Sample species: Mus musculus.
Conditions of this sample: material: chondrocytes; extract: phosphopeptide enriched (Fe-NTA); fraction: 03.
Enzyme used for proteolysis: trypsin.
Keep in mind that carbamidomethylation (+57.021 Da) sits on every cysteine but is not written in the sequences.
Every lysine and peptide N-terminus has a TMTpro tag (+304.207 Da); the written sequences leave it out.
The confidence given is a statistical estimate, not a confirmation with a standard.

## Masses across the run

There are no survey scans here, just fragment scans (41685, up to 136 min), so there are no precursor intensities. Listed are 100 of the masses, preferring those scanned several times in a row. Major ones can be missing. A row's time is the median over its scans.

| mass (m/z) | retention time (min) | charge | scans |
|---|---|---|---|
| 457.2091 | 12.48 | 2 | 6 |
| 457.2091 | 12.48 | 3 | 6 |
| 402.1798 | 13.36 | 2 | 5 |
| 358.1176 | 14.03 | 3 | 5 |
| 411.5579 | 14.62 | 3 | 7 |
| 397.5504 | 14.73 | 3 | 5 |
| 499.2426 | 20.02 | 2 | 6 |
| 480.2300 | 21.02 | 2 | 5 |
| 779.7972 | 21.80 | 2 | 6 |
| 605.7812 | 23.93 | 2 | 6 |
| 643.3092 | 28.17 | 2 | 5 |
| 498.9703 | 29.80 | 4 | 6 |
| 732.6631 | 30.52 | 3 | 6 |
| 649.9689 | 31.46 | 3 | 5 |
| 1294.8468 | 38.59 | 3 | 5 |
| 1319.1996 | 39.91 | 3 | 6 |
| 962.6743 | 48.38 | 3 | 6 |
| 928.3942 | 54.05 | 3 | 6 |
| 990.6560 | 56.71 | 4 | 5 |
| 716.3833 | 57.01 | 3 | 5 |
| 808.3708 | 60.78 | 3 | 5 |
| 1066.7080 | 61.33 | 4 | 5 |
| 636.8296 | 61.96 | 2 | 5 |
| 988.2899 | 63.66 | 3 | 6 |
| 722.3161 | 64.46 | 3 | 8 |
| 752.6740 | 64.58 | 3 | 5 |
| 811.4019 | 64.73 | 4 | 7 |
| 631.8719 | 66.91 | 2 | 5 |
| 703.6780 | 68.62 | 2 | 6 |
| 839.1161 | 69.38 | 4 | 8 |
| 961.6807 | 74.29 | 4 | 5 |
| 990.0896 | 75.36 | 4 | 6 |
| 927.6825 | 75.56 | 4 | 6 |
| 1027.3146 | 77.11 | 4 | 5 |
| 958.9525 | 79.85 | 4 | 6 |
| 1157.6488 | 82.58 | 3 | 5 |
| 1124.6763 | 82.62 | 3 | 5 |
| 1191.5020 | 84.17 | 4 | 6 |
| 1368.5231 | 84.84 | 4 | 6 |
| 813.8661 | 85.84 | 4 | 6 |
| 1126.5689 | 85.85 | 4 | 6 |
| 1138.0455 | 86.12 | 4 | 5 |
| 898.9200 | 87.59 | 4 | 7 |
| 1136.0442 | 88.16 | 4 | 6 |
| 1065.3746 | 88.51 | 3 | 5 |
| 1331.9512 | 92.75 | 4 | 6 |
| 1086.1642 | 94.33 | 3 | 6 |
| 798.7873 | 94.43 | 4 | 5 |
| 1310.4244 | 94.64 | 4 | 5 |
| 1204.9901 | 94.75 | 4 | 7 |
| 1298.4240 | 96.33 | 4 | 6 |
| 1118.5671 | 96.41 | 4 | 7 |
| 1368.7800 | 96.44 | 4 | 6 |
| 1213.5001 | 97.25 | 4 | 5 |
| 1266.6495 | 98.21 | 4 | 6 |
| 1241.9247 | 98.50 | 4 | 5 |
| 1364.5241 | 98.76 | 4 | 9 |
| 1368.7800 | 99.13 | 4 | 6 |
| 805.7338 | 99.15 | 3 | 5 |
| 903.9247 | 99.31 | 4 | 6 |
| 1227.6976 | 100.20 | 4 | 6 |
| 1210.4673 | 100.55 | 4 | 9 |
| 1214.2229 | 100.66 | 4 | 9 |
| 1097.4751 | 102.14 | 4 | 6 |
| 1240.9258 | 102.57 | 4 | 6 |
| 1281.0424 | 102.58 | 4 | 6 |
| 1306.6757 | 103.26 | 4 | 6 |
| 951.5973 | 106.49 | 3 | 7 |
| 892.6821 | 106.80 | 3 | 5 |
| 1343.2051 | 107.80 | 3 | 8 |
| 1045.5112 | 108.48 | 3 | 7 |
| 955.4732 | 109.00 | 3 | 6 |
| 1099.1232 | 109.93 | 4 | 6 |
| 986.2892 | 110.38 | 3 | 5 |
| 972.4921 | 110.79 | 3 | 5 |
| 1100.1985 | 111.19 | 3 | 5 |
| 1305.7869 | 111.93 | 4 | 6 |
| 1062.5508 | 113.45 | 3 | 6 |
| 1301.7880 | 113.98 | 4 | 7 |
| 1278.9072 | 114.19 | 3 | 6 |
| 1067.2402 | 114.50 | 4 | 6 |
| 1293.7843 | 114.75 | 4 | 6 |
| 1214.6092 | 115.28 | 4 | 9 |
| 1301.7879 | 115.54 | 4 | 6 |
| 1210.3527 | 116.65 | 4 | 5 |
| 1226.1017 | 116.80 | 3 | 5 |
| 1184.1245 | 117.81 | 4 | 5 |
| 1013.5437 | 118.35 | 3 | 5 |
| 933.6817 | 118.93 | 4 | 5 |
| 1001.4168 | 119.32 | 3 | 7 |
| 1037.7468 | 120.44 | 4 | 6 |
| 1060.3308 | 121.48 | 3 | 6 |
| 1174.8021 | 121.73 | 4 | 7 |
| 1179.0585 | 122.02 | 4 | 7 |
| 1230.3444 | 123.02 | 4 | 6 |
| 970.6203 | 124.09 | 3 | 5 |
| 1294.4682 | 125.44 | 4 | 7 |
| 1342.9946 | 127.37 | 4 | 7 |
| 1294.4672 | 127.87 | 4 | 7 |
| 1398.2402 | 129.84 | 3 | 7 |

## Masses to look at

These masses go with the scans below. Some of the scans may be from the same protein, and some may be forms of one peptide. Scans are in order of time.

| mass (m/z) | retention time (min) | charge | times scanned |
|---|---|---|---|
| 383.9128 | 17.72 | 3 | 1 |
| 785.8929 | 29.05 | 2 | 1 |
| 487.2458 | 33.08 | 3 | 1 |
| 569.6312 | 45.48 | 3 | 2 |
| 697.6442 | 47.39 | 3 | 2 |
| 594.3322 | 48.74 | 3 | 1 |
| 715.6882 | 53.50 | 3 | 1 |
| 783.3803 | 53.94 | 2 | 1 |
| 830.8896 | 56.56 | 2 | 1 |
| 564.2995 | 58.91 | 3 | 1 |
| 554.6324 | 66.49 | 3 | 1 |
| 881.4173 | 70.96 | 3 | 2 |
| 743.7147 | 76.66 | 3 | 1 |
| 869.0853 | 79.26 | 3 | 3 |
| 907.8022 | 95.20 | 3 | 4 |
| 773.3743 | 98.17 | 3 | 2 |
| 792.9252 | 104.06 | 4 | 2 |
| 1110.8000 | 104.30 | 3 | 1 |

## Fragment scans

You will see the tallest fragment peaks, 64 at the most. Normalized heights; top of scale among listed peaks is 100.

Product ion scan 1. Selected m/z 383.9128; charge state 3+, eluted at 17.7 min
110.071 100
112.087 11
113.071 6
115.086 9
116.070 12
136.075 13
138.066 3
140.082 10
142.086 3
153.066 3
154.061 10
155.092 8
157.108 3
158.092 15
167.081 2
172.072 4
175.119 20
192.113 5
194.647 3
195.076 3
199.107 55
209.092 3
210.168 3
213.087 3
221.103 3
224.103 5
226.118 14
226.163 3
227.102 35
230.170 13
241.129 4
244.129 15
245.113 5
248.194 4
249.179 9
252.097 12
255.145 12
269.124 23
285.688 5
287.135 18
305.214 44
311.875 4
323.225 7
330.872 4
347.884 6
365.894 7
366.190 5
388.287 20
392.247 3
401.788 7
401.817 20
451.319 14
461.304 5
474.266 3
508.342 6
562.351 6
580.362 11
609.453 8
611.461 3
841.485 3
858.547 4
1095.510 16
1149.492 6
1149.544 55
Peak annotations: no assignments
Likeliest peptide: unknown

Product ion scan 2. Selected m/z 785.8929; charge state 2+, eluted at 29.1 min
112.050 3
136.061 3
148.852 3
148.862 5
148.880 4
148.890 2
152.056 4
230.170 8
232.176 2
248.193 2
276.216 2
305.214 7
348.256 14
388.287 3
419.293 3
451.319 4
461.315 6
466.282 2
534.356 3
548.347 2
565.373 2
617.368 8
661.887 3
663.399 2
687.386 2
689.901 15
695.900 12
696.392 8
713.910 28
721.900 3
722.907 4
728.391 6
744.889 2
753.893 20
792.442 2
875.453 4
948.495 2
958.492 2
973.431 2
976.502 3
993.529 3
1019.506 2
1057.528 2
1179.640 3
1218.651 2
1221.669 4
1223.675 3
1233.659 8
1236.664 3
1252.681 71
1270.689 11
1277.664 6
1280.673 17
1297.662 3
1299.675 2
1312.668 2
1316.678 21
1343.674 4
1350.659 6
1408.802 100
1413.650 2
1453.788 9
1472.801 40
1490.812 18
Peak annotations: 305.214 intact tag | 451.319 y1 | 461.315 b1 | 534.356 y2-CH4SO | 548.347 b2 | 617.368 b3-H3PO4 | 663.399 y3-CH4SO | 753.893 precursor-CH4SO(2+) | 792.442 y4-CH4SO | 875.453 b5-H3PO4 | 973.431 b5
Likeliest peptide: RSS[+79.9663]EEM[+15.9949]K
How sure: fairly confident, 85%
Could also be: none found
From: Cytospin-A (Specc1l, Q2KN98)

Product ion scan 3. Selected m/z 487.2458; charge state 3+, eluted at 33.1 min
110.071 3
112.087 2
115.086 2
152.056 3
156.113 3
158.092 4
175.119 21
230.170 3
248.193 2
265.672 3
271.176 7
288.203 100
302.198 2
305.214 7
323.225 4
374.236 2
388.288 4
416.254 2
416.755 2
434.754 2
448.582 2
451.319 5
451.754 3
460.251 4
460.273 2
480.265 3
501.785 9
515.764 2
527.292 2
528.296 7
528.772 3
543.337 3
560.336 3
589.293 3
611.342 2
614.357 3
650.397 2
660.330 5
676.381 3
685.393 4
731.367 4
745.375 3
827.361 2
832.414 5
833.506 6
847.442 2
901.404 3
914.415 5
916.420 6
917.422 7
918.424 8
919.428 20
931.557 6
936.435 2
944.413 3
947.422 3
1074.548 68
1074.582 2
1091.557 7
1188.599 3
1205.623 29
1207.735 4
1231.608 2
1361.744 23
Peak annotations: 112.087 Imm-R-NH3 | 158.092 y1-NH3 | 175.119 y1 | 265.672 b2-H3PO4(2+) | 271.176 y2-NH3 | 288.203 y2 | 305.214 intact tag | 451.754 b6-H3PO4(2+) | 460.251 y4 | 480.265 b7-H3PO4(2+) | 589.293 y5 | 660.330 y6 | 731.367 y7 | 832.414 y8 | 1074.548 b8-H3PO4
Likeliest peptide: S[+79.9663]RTAAEGDIR
How sure: confident, 99%
Could also be: none found
From: Cytospin-A (Specc1l, Q2KN98)

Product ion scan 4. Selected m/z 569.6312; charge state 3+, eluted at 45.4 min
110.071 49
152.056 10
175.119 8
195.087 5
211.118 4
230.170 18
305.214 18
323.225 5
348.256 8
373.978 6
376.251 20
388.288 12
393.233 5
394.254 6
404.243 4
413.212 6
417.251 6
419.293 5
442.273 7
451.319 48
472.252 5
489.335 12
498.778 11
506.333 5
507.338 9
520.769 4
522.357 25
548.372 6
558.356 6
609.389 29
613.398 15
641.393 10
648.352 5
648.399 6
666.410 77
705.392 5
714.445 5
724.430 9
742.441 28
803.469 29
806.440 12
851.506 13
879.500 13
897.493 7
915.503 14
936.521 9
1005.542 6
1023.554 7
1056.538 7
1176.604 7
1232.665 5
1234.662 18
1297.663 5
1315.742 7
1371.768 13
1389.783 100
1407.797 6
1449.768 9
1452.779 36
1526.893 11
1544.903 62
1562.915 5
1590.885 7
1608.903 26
Peak annotations: 110.071 Imm-H | 305.214 intact tag | 348.256 a1 | 376.251 b1 | 393.233 y5-H2O(2+) | 451.319 y1 | 472.252 b6-H3PO4(2+) | 489.335 b2 | 522.357 y2 | 558.356 b3-H3PO4 | 609.389 y3 | 648.399 y4-H2O | 666.410 y4 | 705.392 b4-H3PO4 | 803.469 y5 | 806.440 b5-H3PO4
Likeliest peptide: ALS[+79.9663]M[+15.9949]THGSAK
How sure: fairly confident, 90%
Could also be: ALSM[+15.9949]T[+79.9663]HGSAK [doubtful, 10%]
Too few site-determining ions to place the modification firmly.
From: Sodium-dependent phosphate transporter 2 (Slc20a2, Q80UP8)

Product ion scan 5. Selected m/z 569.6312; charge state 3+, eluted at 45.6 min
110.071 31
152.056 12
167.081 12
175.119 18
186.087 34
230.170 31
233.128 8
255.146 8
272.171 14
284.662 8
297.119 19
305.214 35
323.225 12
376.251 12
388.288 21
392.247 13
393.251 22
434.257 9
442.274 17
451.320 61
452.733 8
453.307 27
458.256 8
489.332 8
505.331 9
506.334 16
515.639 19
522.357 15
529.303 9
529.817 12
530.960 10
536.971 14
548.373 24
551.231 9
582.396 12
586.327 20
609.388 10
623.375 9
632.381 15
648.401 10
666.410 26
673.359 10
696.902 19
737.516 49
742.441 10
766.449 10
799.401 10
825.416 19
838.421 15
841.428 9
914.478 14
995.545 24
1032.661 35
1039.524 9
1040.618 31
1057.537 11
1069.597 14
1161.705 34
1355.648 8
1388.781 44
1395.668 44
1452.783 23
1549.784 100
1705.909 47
Same precursor as scan 4 and at about the same time. A modification may sit on another residue here, which would move the fragments between the two sites. Shared peaks include scan 4's b1, b2, y1, y2, y3 and y4.
Peak annotations: 110.071 Imm-H | 305.214 intact tag | 376.251 b1 | 451.320 y1 | 489.332 b2 | 505.331 y2-NH3 | 522.357 y2 | 536.971 precursor-H3PO4(3+) | 548.373 a3 | 609.388 y3 | 648.401 y4-H2O | 666.410 y4
Likeliest peptide: ALSM[+15.9949]T[+79.9663]HGSAK
How sure: tentative, 55%
Could also be: ALS[+79.9663]M[+15.9949]THGSAK [tentative, 45%]
Too few site-determining ions to place the modification firmly.
From: Sodium-dependent phosphate transporter 2 (Slc20a2, Q80UP8)

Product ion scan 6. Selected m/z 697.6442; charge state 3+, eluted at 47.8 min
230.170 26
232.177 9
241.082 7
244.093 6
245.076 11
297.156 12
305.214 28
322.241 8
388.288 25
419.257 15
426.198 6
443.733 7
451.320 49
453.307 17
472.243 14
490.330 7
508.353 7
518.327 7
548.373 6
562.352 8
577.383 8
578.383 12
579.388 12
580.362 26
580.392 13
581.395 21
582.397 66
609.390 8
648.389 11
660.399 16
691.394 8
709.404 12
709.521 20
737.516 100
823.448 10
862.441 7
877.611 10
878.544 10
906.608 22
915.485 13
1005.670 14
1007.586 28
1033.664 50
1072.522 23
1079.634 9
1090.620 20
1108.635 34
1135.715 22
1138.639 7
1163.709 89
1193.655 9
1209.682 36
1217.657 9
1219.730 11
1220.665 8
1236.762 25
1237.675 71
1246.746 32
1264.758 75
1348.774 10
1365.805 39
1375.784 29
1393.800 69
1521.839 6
Peak annotations: 305.214 intact tag | 419.257 b1 | 451.320 y1 | 490.330 a2 | 518.327 b2 | 562.352 y2-H2O | 580.362 y2 | 691.394 y3-H2O | 709.404 y3 | 823.448 y4
Likeliest peptide: NVS[+79.9663]TES[+79.9663]GENEEK
How sure: tentative, 45%
Could also be: NVS[+79.9663]T[+79.9663]ESGENEEK [doubtful, 25%]; NVST[+79.9663]ES[+79.9663]GENEEK [doubtful, 20%]
Too few site-determining ions to place the modification firmly.
From: C-Jun-amino-terminal kinase-interacting protein 4 (Spag9, Q58A65)

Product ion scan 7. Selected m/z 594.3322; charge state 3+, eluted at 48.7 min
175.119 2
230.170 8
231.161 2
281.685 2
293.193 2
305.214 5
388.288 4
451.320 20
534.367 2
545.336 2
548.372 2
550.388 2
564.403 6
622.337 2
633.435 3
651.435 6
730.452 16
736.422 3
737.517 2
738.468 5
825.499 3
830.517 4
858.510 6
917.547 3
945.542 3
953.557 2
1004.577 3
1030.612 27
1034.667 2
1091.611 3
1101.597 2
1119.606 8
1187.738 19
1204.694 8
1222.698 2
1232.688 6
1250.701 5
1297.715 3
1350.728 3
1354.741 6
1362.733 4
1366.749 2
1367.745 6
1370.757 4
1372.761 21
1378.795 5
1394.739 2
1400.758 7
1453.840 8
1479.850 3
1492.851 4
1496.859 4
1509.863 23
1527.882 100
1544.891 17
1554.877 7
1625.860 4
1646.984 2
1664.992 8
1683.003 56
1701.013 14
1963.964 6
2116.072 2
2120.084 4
Peak annotations: 231.161 b1(2+) | 281.685 b2(2+) | 305.214 intact tag | 451.320 y1 | 534.367 a2 | 545.336 b2-NH3 | 564.403 y2 | 633.435 a3 | 651.435 y3 | 730.452 b4-H3PO4 | 738.468 y4 | 825.499 y5 | 858.510 b5-H3PO4 | 945.542 b6-H3PO4 | 953.557 y6 | 1119.606 b8-H3PO4 | 1222.698 y9-H3PO4 | 1232.688 b9-H3PO4
Likeliest peptide: RTVS[+79.9663]QSSSLK
How sure: confident, 98%
Could also be: none found
From: AF4/FMR2 family member 4 (Aff4, Q9ESC8)

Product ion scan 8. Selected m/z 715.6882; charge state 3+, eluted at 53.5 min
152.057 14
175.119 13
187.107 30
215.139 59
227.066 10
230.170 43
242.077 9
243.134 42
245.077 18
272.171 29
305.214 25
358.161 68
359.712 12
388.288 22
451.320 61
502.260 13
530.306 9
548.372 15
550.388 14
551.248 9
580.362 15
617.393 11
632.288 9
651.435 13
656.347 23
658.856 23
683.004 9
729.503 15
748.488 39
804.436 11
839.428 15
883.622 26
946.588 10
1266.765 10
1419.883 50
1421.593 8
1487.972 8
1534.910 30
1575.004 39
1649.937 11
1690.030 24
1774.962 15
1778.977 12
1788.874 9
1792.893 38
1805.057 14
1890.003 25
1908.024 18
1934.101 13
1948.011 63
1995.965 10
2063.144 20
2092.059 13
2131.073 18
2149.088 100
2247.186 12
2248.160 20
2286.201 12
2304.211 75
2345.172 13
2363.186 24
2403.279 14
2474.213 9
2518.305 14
Peak annotations: 305.214 intact tag | 359.712 b4-H3PO4(2+) | 451.320 y1 | 550.388 y2 | 551.248 b7-H3PO4(2+) | 651.435 y3 | 748.488 y4 | 946.588 y6
Likeliest peptide: RSST[+79.9663]SS[+79.9663]EPTPTVK
How sure: doubtful, 25%
Could also be: RSS[+79.9663]TSS[+79.9663]EPTPTVK [doubtful, 15%]; RSST[+79.9663]S[+79.9663]SEPTPTVK [doubtful, 15%]; RS[+79.9663]STSS[+79.9663]EPTPTVK [doubtful, 10%]
Too few site-determining ions to place the modification firmly.
From: Cytospin-A (Specc1l, Q2KN98), if the peptide is right

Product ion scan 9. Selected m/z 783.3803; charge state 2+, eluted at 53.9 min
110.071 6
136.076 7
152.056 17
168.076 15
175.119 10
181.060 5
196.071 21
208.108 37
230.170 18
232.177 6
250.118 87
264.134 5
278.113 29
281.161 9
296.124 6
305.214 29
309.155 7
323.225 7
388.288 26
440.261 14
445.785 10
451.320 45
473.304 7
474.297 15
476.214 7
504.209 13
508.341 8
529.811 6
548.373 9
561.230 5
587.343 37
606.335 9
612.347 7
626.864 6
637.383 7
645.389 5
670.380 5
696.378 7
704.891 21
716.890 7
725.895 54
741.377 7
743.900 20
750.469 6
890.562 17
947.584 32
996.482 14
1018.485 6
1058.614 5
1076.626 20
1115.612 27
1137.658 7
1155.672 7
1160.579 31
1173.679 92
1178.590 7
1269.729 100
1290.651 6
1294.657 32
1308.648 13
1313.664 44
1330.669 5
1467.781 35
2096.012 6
Peak annotations: no assignments
Likeliest peptide: no confident match

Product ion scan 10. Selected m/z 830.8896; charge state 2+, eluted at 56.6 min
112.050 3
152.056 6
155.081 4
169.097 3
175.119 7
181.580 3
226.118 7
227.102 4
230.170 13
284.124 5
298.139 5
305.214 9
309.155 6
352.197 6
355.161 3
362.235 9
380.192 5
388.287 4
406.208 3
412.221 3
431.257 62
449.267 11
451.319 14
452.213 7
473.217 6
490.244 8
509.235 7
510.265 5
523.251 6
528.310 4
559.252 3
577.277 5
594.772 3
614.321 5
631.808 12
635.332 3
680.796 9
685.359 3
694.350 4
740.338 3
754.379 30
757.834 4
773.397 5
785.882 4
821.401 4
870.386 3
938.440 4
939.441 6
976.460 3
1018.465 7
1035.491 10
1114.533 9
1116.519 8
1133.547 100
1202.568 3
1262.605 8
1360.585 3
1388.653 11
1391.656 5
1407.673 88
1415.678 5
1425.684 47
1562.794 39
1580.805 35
Peak annotations: 175.119 y1 | 305.214 intact tag | 362.235 b1 | 431.257 b2-H3PO4 | 473.217 y4-NH3 | 490.244 y4 | 528.310 b3-H3PO4 | 577.277 y5 | 740.338 y6 | 938.440 y8 | 1018.465 y9-NH3 | 1035.491 y9 | 1114.533 y10-H2O
Likeliest peptide: GS[+79.9663]PPPTYSPSMR
How sure: confident, 99%
Could also be: none found
From: Protein tweety homolog 2 (Ttyh2, Q3TH73)

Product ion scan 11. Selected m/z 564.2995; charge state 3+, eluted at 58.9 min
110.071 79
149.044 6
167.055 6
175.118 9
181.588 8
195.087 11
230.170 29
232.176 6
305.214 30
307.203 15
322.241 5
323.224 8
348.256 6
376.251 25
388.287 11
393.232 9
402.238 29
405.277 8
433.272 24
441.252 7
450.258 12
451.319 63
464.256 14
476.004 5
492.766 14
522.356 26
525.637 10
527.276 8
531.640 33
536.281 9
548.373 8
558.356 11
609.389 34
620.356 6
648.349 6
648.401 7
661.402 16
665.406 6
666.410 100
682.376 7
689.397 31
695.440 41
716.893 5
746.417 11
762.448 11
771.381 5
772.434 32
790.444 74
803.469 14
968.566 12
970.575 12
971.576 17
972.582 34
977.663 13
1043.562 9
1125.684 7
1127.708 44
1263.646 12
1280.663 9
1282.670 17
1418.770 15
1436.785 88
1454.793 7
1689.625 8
Relative to scan 4, this peptide measures about 16.00 Da lighter. Recurring here: that scan's b1, y1, y2, y3, y4 and y5.
Peak annotations: 110.071 Imm-H | 195.087 int HG | 305.214 intact tag | 348.256 a1 | 376.251 b1 | 393.232 y5-H2O(2+) | 402.238 y5(2+) | 451.319 y1 | 464.256 b6-H3PO4(2+) | 492.766 b7-H3PO4(2+) | 522.356 y2 | 531.640 precursor-H3PO4(3+) | 536.281 b8-H3PO4(2+) | 558.356 b3-H3PO4 | 609.389 y3 | 648.401 y4-H2O | 666.410 y4 | 689.397 b4-H3PO4 | 790.444 b5-H3PO4 | 803.469 y5
Likeliest peptide: ALS[+79.9663]MTHGSAK
How sure: fairly confident, 95%
Could also be: none found
From: Sodium-dependent phosphate transporter 2 (Slc20a2, Q80UP8)

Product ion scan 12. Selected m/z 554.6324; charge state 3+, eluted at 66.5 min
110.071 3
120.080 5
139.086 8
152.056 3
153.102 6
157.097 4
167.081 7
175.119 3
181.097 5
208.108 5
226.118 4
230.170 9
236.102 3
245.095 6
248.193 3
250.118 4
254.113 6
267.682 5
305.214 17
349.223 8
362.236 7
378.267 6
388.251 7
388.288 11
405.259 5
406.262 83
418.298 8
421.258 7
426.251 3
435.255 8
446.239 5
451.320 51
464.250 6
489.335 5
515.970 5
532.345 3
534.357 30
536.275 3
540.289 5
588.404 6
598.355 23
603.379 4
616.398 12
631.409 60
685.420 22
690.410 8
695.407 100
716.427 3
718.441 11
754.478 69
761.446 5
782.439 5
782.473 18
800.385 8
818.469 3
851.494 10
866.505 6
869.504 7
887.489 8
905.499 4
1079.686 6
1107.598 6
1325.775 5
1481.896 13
Peak annotations: 245.095 int PM[+15.9949] | 305.214 intact tag | 378.267 a1 | 406.262 b1 | 451.320 y1 | 534.357 y2-CH4SO | 588.404 a3 | 598.355 y2 | 616.398 b3 | 631.409 y3-CH4SO | 685.420 b4-H3PO4 | 695.407 y3 | 718.441 y4-CH4SO | 782.439 y4 | 782.473 b5-H3PO4 | 869.504 b6-H3PO4
Likeliest peptide: TPLS[+79.9663]PSPM[+15.9949]K
How sure: confident, 98%
Could also be: none found
From: Cytospin-A (Specc1l, Q2KN98)
Further peaks fit a co-eluting peptide: IASNAGSIA, charge 2, m/z 554.32; its peaks: 489.335 b2 | 690.410 b4 | 761.446 b5 | 818.469 b6 | 905.499 b7

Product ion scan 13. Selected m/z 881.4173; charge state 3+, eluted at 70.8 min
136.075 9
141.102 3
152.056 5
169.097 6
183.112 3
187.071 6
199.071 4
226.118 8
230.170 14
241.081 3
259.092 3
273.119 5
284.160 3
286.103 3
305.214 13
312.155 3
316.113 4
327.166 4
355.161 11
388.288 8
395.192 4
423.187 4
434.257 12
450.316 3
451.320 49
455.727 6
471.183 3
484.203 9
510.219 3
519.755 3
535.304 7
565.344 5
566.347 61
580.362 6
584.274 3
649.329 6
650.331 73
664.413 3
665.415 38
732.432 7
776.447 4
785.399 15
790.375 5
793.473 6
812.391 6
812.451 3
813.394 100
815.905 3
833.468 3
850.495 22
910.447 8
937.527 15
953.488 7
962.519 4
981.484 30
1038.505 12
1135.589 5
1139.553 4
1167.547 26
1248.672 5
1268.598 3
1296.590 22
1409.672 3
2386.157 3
Peak annotations: 136.075 Imm-Y | 141.102 int PA-CO | 169.097 int PA | 187.071 int GE | 226.118 int PAG | 241.081 int EE-H2O | 259.092 int EE | 273.119 int SGQ | 305.214 intact tag | 316.113 int GEE | 355.161 int PAGE | 434.257 b1 | 451.320 y1 | 484.203 int PAGEE | 535.304 b2 | 566.347 y2 | 650.331 b3 | 665.415 y3 | 776.447 y4-NH3 | 785.399 a4 | 793.473 y4 | 813.394 b4 | 833.468 y5-NH3 | 850.495 y5 | 910.447 b5 | 937.527 y6 | 953.488 a6 | 981.484 b6 | 1038.505 b7 | 1135.589 y8-H3PO4 | 1139.553 a8 | 1167.547 b8 | 1248.672 y9-H3PO4 | 1268.598 a9 | 1296.590 b9 | 1409.672 b10
Likeliest peptide: ETDYPAGEELS[+79.9663]ESGQVDK
How sure: confident, 98%
Could also be: none found
From: C-Jun-amino-terminal kinase-interacting protein 4 (Spag9, Q58A65)

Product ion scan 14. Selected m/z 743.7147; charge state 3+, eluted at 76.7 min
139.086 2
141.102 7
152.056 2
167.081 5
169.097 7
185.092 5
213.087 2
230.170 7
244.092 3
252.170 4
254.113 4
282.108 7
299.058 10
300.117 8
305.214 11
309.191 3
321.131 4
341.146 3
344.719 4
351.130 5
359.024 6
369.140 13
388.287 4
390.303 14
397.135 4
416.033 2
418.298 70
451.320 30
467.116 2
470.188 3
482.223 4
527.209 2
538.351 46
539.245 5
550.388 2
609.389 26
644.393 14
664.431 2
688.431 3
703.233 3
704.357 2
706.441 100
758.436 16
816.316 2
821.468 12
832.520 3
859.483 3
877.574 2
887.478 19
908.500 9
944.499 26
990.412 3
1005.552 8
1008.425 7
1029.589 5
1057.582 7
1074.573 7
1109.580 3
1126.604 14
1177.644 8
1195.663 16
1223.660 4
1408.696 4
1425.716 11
Peak annotations: 141.102 int PA-CO | 167.081 int PS-H2O | 169.097 int PA | 185.092 int PS | 213.087 int DP | 244.092 int EN | 282.108 int PSD-H2O | 300.117 int PSD | 305.214 intact tag | 341.146 int PEN | 344.719 y4-H2O(2+) | 390.303 a1 | 418.298 b1 | 451.320 y1 | 467.116 int S[+79.9663]PSD | 470.188 int PENE | 527.209 int PENEG | 538.351 y2 | 609.389 y3 | 644.393 b3 | 688.431 y4-H2O | 706.441 y4 | 758.436 b4 | 821.468 y5 | 859.483 a5 | 887.478 b5 | 908.500 y6 | 944.499 b6 | 1005.552 y7 | 1029.589 a7 | 1057.582 b7 | 1074.573 y8-H3PO4 | 1126.604 b8-H3PO4 | 1223.660 b9-H3PO4 | 1425.716 b11-H3PO4
Likeliest peptide: LPENEGIS[+79.9663]PSDPASK
How sure: confident, 99%
Could also be: none found
From: Zinc finger FYVE domain-containing protein 16 (Zfyve16, Q80U44)

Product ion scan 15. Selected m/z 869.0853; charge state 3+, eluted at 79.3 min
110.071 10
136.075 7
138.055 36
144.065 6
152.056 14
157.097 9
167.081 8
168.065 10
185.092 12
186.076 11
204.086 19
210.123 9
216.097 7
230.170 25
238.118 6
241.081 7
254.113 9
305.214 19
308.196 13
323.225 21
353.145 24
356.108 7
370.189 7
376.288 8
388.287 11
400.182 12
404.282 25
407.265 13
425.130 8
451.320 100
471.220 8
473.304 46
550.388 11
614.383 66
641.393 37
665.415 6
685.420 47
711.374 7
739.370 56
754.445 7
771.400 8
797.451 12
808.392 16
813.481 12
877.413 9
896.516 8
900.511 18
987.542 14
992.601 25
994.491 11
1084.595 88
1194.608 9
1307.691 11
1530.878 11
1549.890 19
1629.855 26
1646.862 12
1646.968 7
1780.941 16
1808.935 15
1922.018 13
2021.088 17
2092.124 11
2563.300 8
Peak annotations: 136.075 Imm-Y | 157.097 int PS-CO | 167.081 int PS-H2O | 185.092 int PS | 216.097 int SQ | 305.214 intact tag | 376.288 a1 | 400.182 int PSSQ | 404.282 b1 | 451.320 y1 | 471.220 int PSSQA | 473.304 b2-H3PO4 | 614.383 y2 | 641.393 b4-H3PO4 | 685.420 y3 | 711.374 a4 | 739.370 b4 | 808.392 b5-H3PO4 | 813.481 y4 | 900.511 y5 | 987.542 y6 | 994.491 b7-H3PO4 | 1084.595 y7
Likeliest peptide: VS[+79.9663]PAS[+79.9663]SVDSNIPSSQAYK
How sure: tentative, 50%
Could also be: VS[+79.9663]PASS[+79.9663]VDSNIPSSQAYK [doubtful, 35%]; VS[+79.9663]PASSVDS[+79.9663]NIPSSQAYK [doubtful, 10%]
Too few site-determining ions to place the modification firmly.
From: AF4/FMR2 family member 4 (Aff4, Q9ESC8)

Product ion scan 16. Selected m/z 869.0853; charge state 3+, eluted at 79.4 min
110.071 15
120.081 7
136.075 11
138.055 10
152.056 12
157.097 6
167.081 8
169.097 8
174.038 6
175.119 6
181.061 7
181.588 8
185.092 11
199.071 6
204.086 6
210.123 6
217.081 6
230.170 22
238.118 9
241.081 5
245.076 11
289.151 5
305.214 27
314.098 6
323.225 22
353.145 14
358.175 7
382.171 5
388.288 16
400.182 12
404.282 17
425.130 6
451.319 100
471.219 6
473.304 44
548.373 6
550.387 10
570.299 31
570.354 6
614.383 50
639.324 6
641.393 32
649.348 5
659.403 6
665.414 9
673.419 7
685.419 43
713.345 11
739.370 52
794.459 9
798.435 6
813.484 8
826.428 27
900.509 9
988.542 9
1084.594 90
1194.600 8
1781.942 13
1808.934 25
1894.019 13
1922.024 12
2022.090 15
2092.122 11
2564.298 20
Peak annotations: 136.075 Imm-Y | 157.097 int PS-CO | 167.081 int PS-H2O | 169.097 int PA | 185.092 int PS | 305.214 intact tag | 400.182 int PSSQ | 404.282 b1 | 451.319 y1 | 471.219 int PSSQA | 473.304 b2-H3PO4 | 570.354 b3-H3PO4 | 614.383 y2 | 641.393 b4-H3PO4 | 685.419 y3 | 739.370 b4 | 813.484 y4 | 900.509 y5 | 1084.594 y7
Likeliest peptide: VS[+79.9663]PASS[+79.9663]VDSNIPSSQAYK
How sure: tentative, 45%
Could also be: VS[+79.9663]PAS[+79.9663]SVDSNIPSSQAYK [doubtful, 35%]; VS[+79.9663]PASSVDS[+79.9663]NIPSSQAYK [doubtful, 15%]
Too few site-determining ions to place the modification firmly.
From: AF4/FMR2 family member 4 (Aff4, Q9ESC8)

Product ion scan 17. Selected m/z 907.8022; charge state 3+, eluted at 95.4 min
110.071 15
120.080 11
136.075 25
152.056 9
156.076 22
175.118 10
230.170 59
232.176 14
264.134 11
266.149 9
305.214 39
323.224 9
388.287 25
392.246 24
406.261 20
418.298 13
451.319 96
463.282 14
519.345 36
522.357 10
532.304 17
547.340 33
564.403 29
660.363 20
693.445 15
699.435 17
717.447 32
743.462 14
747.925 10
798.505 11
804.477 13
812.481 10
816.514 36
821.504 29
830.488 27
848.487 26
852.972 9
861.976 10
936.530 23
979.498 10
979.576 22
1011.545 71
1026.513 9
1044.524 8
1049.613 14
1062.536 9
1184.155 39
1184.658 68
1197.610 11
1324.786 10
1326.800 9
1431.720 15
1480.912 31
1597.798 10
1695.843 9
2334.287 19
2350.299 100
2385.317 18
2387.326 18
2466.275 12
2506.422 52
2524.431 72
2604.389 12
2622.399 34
Peak annotations: 305.214 intact tag | 392.246 b1 | 451.319 y1 | 463.282 b2 | 532.304 b3-H3PO4 | 564.403 y2 | 660.363 b4-H3PO4 | 693.445 y3 | 804.477 y4-NH3 | 821.504 y4 | 936.530 y5 | 1049.613 y6
Likeliest peptide: SAS[+79.9663]QS[+79.9663]SLDKLDQELK
How sure: tentative, 45%
Could also be: SAS[+79.9663]QSS[+79.9663]LDKLDQELK [tentative, 40%]; SASQS[+79.9663]S[+79.9663]LDKLDQELK [doubtful, 10%]
Too few site-determining ions to place the modification firmly.
From: C-Jun-amino-terminal kinase-interacting protein 4 (Spag9, Q58A65)

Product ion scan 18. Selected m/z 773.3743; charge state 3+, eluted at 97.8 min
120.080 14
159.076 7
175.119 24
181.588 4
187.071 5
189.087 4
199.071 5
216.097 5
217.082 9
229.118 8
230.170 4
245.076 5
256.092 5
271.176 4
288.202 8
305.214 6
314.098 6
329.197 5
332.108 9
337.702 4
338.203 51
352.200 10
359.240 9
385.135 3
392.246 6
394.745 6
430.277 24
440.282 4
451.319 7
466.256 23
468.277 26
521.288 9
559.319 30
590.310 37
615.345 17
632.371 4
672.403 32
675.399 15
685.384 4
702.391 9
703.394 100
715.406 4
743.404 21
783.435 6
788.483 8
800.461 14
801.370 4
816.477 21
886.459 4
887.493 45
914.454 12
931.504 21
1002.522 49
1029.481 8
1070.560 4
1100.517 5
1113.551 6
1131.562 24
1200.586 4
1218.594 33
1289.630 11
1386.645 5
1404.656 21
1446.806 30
Peak annotations: 159.076 int AS | 175.119 y1 | 187.071 int DA | 189.087 int SE-CO | 199.071 int SE-H2O | 216.097 int SQ | 217.082 int SE | 229.118 int ID | 245.076 int ED | 271.176 y2-NH3 | 288.202 y2 | 305.214 intact tag | 314.098 int SED-H2O | 332.108 int SED | 359.240 y3 | 392.246 b1 | 430.277 y4 | 521.288 b2 | 559.319 y5 | 590.310 b3-H3PO4 | 672.403 y6 | 703.394 b4-H3PO4 | 783.435 y7-NH3 | 800.461 y7 | 801.370 b4 | 816.477 b5-H3PO4 | 886.459 a5 | 887.493 y8 | 914.454 b5 | 931.504 b6-H3PO4 | 1002.522 y9 | 1029.481 b6 | 1100.517 b7 | 1113.551 y10-H2O | 1131.562 y10 | 1200.586 y11-H2O | 1218.594 y11 | 1289.630 y12 | 1386.645 y13-H2O | 1404.656 y13
Likeliest peptide: SES[+79.9663]LIDASEDSQLEAAIR
How sure: confident, 99%
Could also be: none found
From: UBX domain-containing protein 7 (Ubxn7, Q6P5G6)

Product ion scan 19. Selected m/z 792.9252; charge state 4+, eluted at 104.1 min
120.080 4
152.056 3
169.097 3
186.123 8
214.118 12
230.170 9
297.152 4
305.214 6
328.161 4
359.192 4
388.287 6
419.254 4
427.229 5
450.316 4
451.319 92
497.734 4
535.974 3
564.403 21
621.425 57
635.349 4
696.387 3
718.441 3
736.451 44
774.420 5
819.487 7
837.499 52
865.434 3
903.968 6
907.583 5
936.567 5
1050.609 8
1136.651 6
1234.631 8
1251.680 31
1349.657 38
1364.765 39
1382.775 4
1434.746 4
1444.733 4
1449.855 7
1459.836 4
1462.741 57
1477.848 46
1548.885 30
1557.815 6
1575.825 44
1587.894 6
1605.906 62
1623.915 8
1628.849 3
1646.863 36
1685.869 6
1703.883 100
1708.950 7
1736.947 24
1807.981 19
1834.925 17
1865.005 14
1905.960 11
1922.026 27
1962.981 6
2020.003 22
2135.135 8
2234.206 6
Peak annotations: 186.123 int VN-CO | 214.118 int VN | 305.214 intact tag | 328.161 int GGVN | 419.254 y5(2+) | 451.319 y1 | 564.403 y2 | 621.425 y3 | 718.441 y4-H2O | 736.451 y4 | 819.487 y5-H2O | 837.499 y5 | 907.583 b3-H3PO4 | 936.567 y6 | 1050.609 y7 | 1136.651 b5-H3PO4 | 1234.631 b5 | 1251.680 b6-H3PO4 | 1349.657 b6 | 1364.765 b7-H3PO4 | 1434.746 a7 | 1444.733 b7-H2O | 1462.741 b7 | 1477.848 b8-H3PO4 | 1548.885 b9-H3PO4 | 1557.815 b8-H2O | 1575.825 b8 | 1605.906 b10-H3PO4 | 1628.849 b9-H2O | 1646.863 b9 | 1685.869 b10-H2O | 1703.883 b10 | 1736.947 b11-H3PO4 | 1807.981 b12-H3PO4 | 1834.925 b11 | 1865.005 b13-H3PO4 | 1905.960 b12 | 1922.026 b14-H3PO4 | 1962.981 b13 | 2020.003 b14 | 2135.135 b16-H3PO4 | 2234.206 b17-H3PO4
Likeliest peptide: TKS[+79.9663]NDDLLAGMAGGVNVTN[+0.9840]GIK
How sure: fairly confident, 90%
Could also be: none found
From: Cytospin-A (Specc1l, Q2KN98)

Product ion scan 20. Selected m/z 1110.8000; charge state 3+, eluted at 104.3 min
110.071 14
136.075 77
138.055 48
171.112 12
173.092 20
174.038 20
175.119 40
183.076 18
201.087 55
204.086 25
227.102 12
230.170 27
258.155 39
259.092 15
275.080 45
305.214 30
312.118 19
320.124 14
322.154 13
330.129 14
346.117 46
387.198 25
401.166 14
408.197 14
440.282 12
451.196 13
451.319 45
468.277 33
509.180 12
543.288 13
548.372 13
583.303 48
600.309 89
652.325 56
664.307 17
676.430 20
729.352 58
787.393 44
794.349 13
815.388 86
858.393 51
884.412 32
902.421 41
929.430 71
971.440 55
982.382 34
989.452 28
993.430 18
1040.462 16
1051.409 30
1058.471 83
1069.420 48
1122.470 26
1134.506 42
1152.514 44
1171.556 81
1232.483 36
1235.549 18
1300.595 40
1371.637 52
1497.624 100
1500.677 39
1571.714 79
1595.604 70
Peak annotations: 136.075 Imm-Y | 175.119 y1 | 258.155 y2-CH4SO | 305.214 intact tag | 312.118 int EAE-H2O | 322.154 y2 | 330.129 int EAE | 346.117 int CNA | 387.198 y3-CH4SO | 401.166 int AEAE | 440.282 a1 | 451.196 y3 | 468.277 b1 | 509.180 int YCNA | 543.288 y5-CH4SO | 583.303 b2 | 600.309 y6-CH4SO | 652.325 b3-H3PO4 | 664.307 y6 | 729.352 y7-CH4SO | 815.388 b4-H3PO4 | 858.393 y8-CH4SO | 902.421 b5-H3PO4 | 929.430 y9-CH4SO | 982.382 b5-H2O | 989.452 b6-H3PO4 | 993.430 y9 | 1058.471 y10-CH4SO | 1069.420 b6-H2O | 1122.470 y10 | 1152.514 b7-H3PO4 | 1171.556 y11-CH4SO | 1232.483 b7-H2O | 1235.549 y11 | 1300.595 y12-CH4SO | 1371.637 y13-CH4SO | 1497.624 b10-H3PO4 | 1500.677 y14-CH4SO | 1571.714 y15-CH4SO | 1595.604 b10
Likeliest peptide: YDS[+79.9663]YSSYCNAVAEAEIEAEEGGVEM[+15.9949]R with an M+1 precursor
How sure: confident, 98%
Could also be: none found
From: Sodium-dependent phosphate transporter 2 (Slc20a2, Q80UP8)

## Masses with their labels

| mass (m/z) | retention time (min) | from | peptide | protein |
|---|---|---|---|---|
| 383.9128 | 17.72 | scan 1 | unlabelled | - |
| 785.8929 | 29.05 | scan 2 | RSS[+79.9663]EEM[+15.9949]K | Specc1l |
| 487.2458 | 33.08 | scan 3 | S[+79.9663]RTAAEGDIR | Specc1l |
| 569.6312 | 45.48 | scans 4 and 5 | ALS[+79.9663]M[+15.9949]THGSAK (site uncertain) | Slc20a2 |
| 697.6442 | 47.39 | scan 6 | NVS[+79.9663]TES[+79.9663]GENEEK (site uncertain) | Spag9 |
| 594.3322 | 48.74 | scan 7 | RTVS[+79.9663]QSSSLK | Aff4 |
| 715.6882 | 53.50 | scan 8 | RSST[+79.9663]SS[+79.9663]EPTPTVK (only a guess) | Specc1l, if the peptide is right |
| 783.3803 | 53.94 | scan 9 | unlabelled | - |
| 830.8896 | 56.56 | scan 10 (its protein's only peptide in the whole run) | GS[+79.9663]PPPTYSPSMR | Ttyh2 (rests on one peptide) |
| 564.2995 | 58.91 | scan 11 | ALS[+79.9663]MTHGSAK | Slc20a2 |
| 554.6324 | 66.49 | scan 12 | TPLS[+79.9663]PSPM[+15.9949]K | Specc1l |
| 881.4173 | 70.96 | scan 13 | ETDYPAGEELS[+79.9663]ESGQVDK | Spag9 |
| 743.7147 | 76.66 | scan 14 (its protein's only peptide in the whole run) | LPENEGIS[+79.9663]PSDPASK | Zfyve16 (rests on one peptide) |
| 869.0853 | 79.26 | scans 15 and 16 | VS[+79.9663]PAS[+79.9663]SVDSNIPSSQAYK (site uncertain) | Aff4 |
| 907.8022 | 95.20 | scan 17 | SAS[+79.9663]QS[+79.9663]SLDKLDQELK (site uncertain) | Spag9 |
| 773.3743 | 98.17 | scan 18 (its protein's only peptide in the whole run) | SES[+79.9663]LIDASEDSQLEAAIR | Ubxn7 (rests on one peptide) |
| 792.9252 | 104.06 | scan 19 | TKS[+79.9663]NDDLLAGMAGGVNVTN[+0.9840]GIK | Specc1l |
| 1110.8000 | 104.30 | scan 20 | YDS[+79.9663]YSSYCNAVAEAEIEAEEGGVEM[+15.9949]R with an M+1 precursor | Slc20a2 |

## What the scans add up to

- Scans 2, 3, 12 and 19: 4 peptides of Cytospin-A (Specc1l, Q2KN98). These scans cover residues 52-73, 156-165, 866-874 and 947-953 of its 1118 residues. Scan 8 may belong here too.
- Scans 4, 5, 11 and 20: 2 peptides of Sodium-dependent phosphate transporter 2 (Slc20a2, Q80UP8). These scans cover residues 314-323 and 431-456 of its 656 residues.
- Scans 6, 13 and 17: 3 peptides of C-Jun-amino-terminal kinase-interacting protein 4 (Spag9, Q58A65). These scans cover residues 327-338, 728-742 and 803-820 of its 1321 residues.
- Scans 7, 15 and 16: 2 peptides of AF4/FMR2 family member 4 (Aff4, Q9ESC8). These scans cover residues 481-498 and 828-837 of its 1160 residues.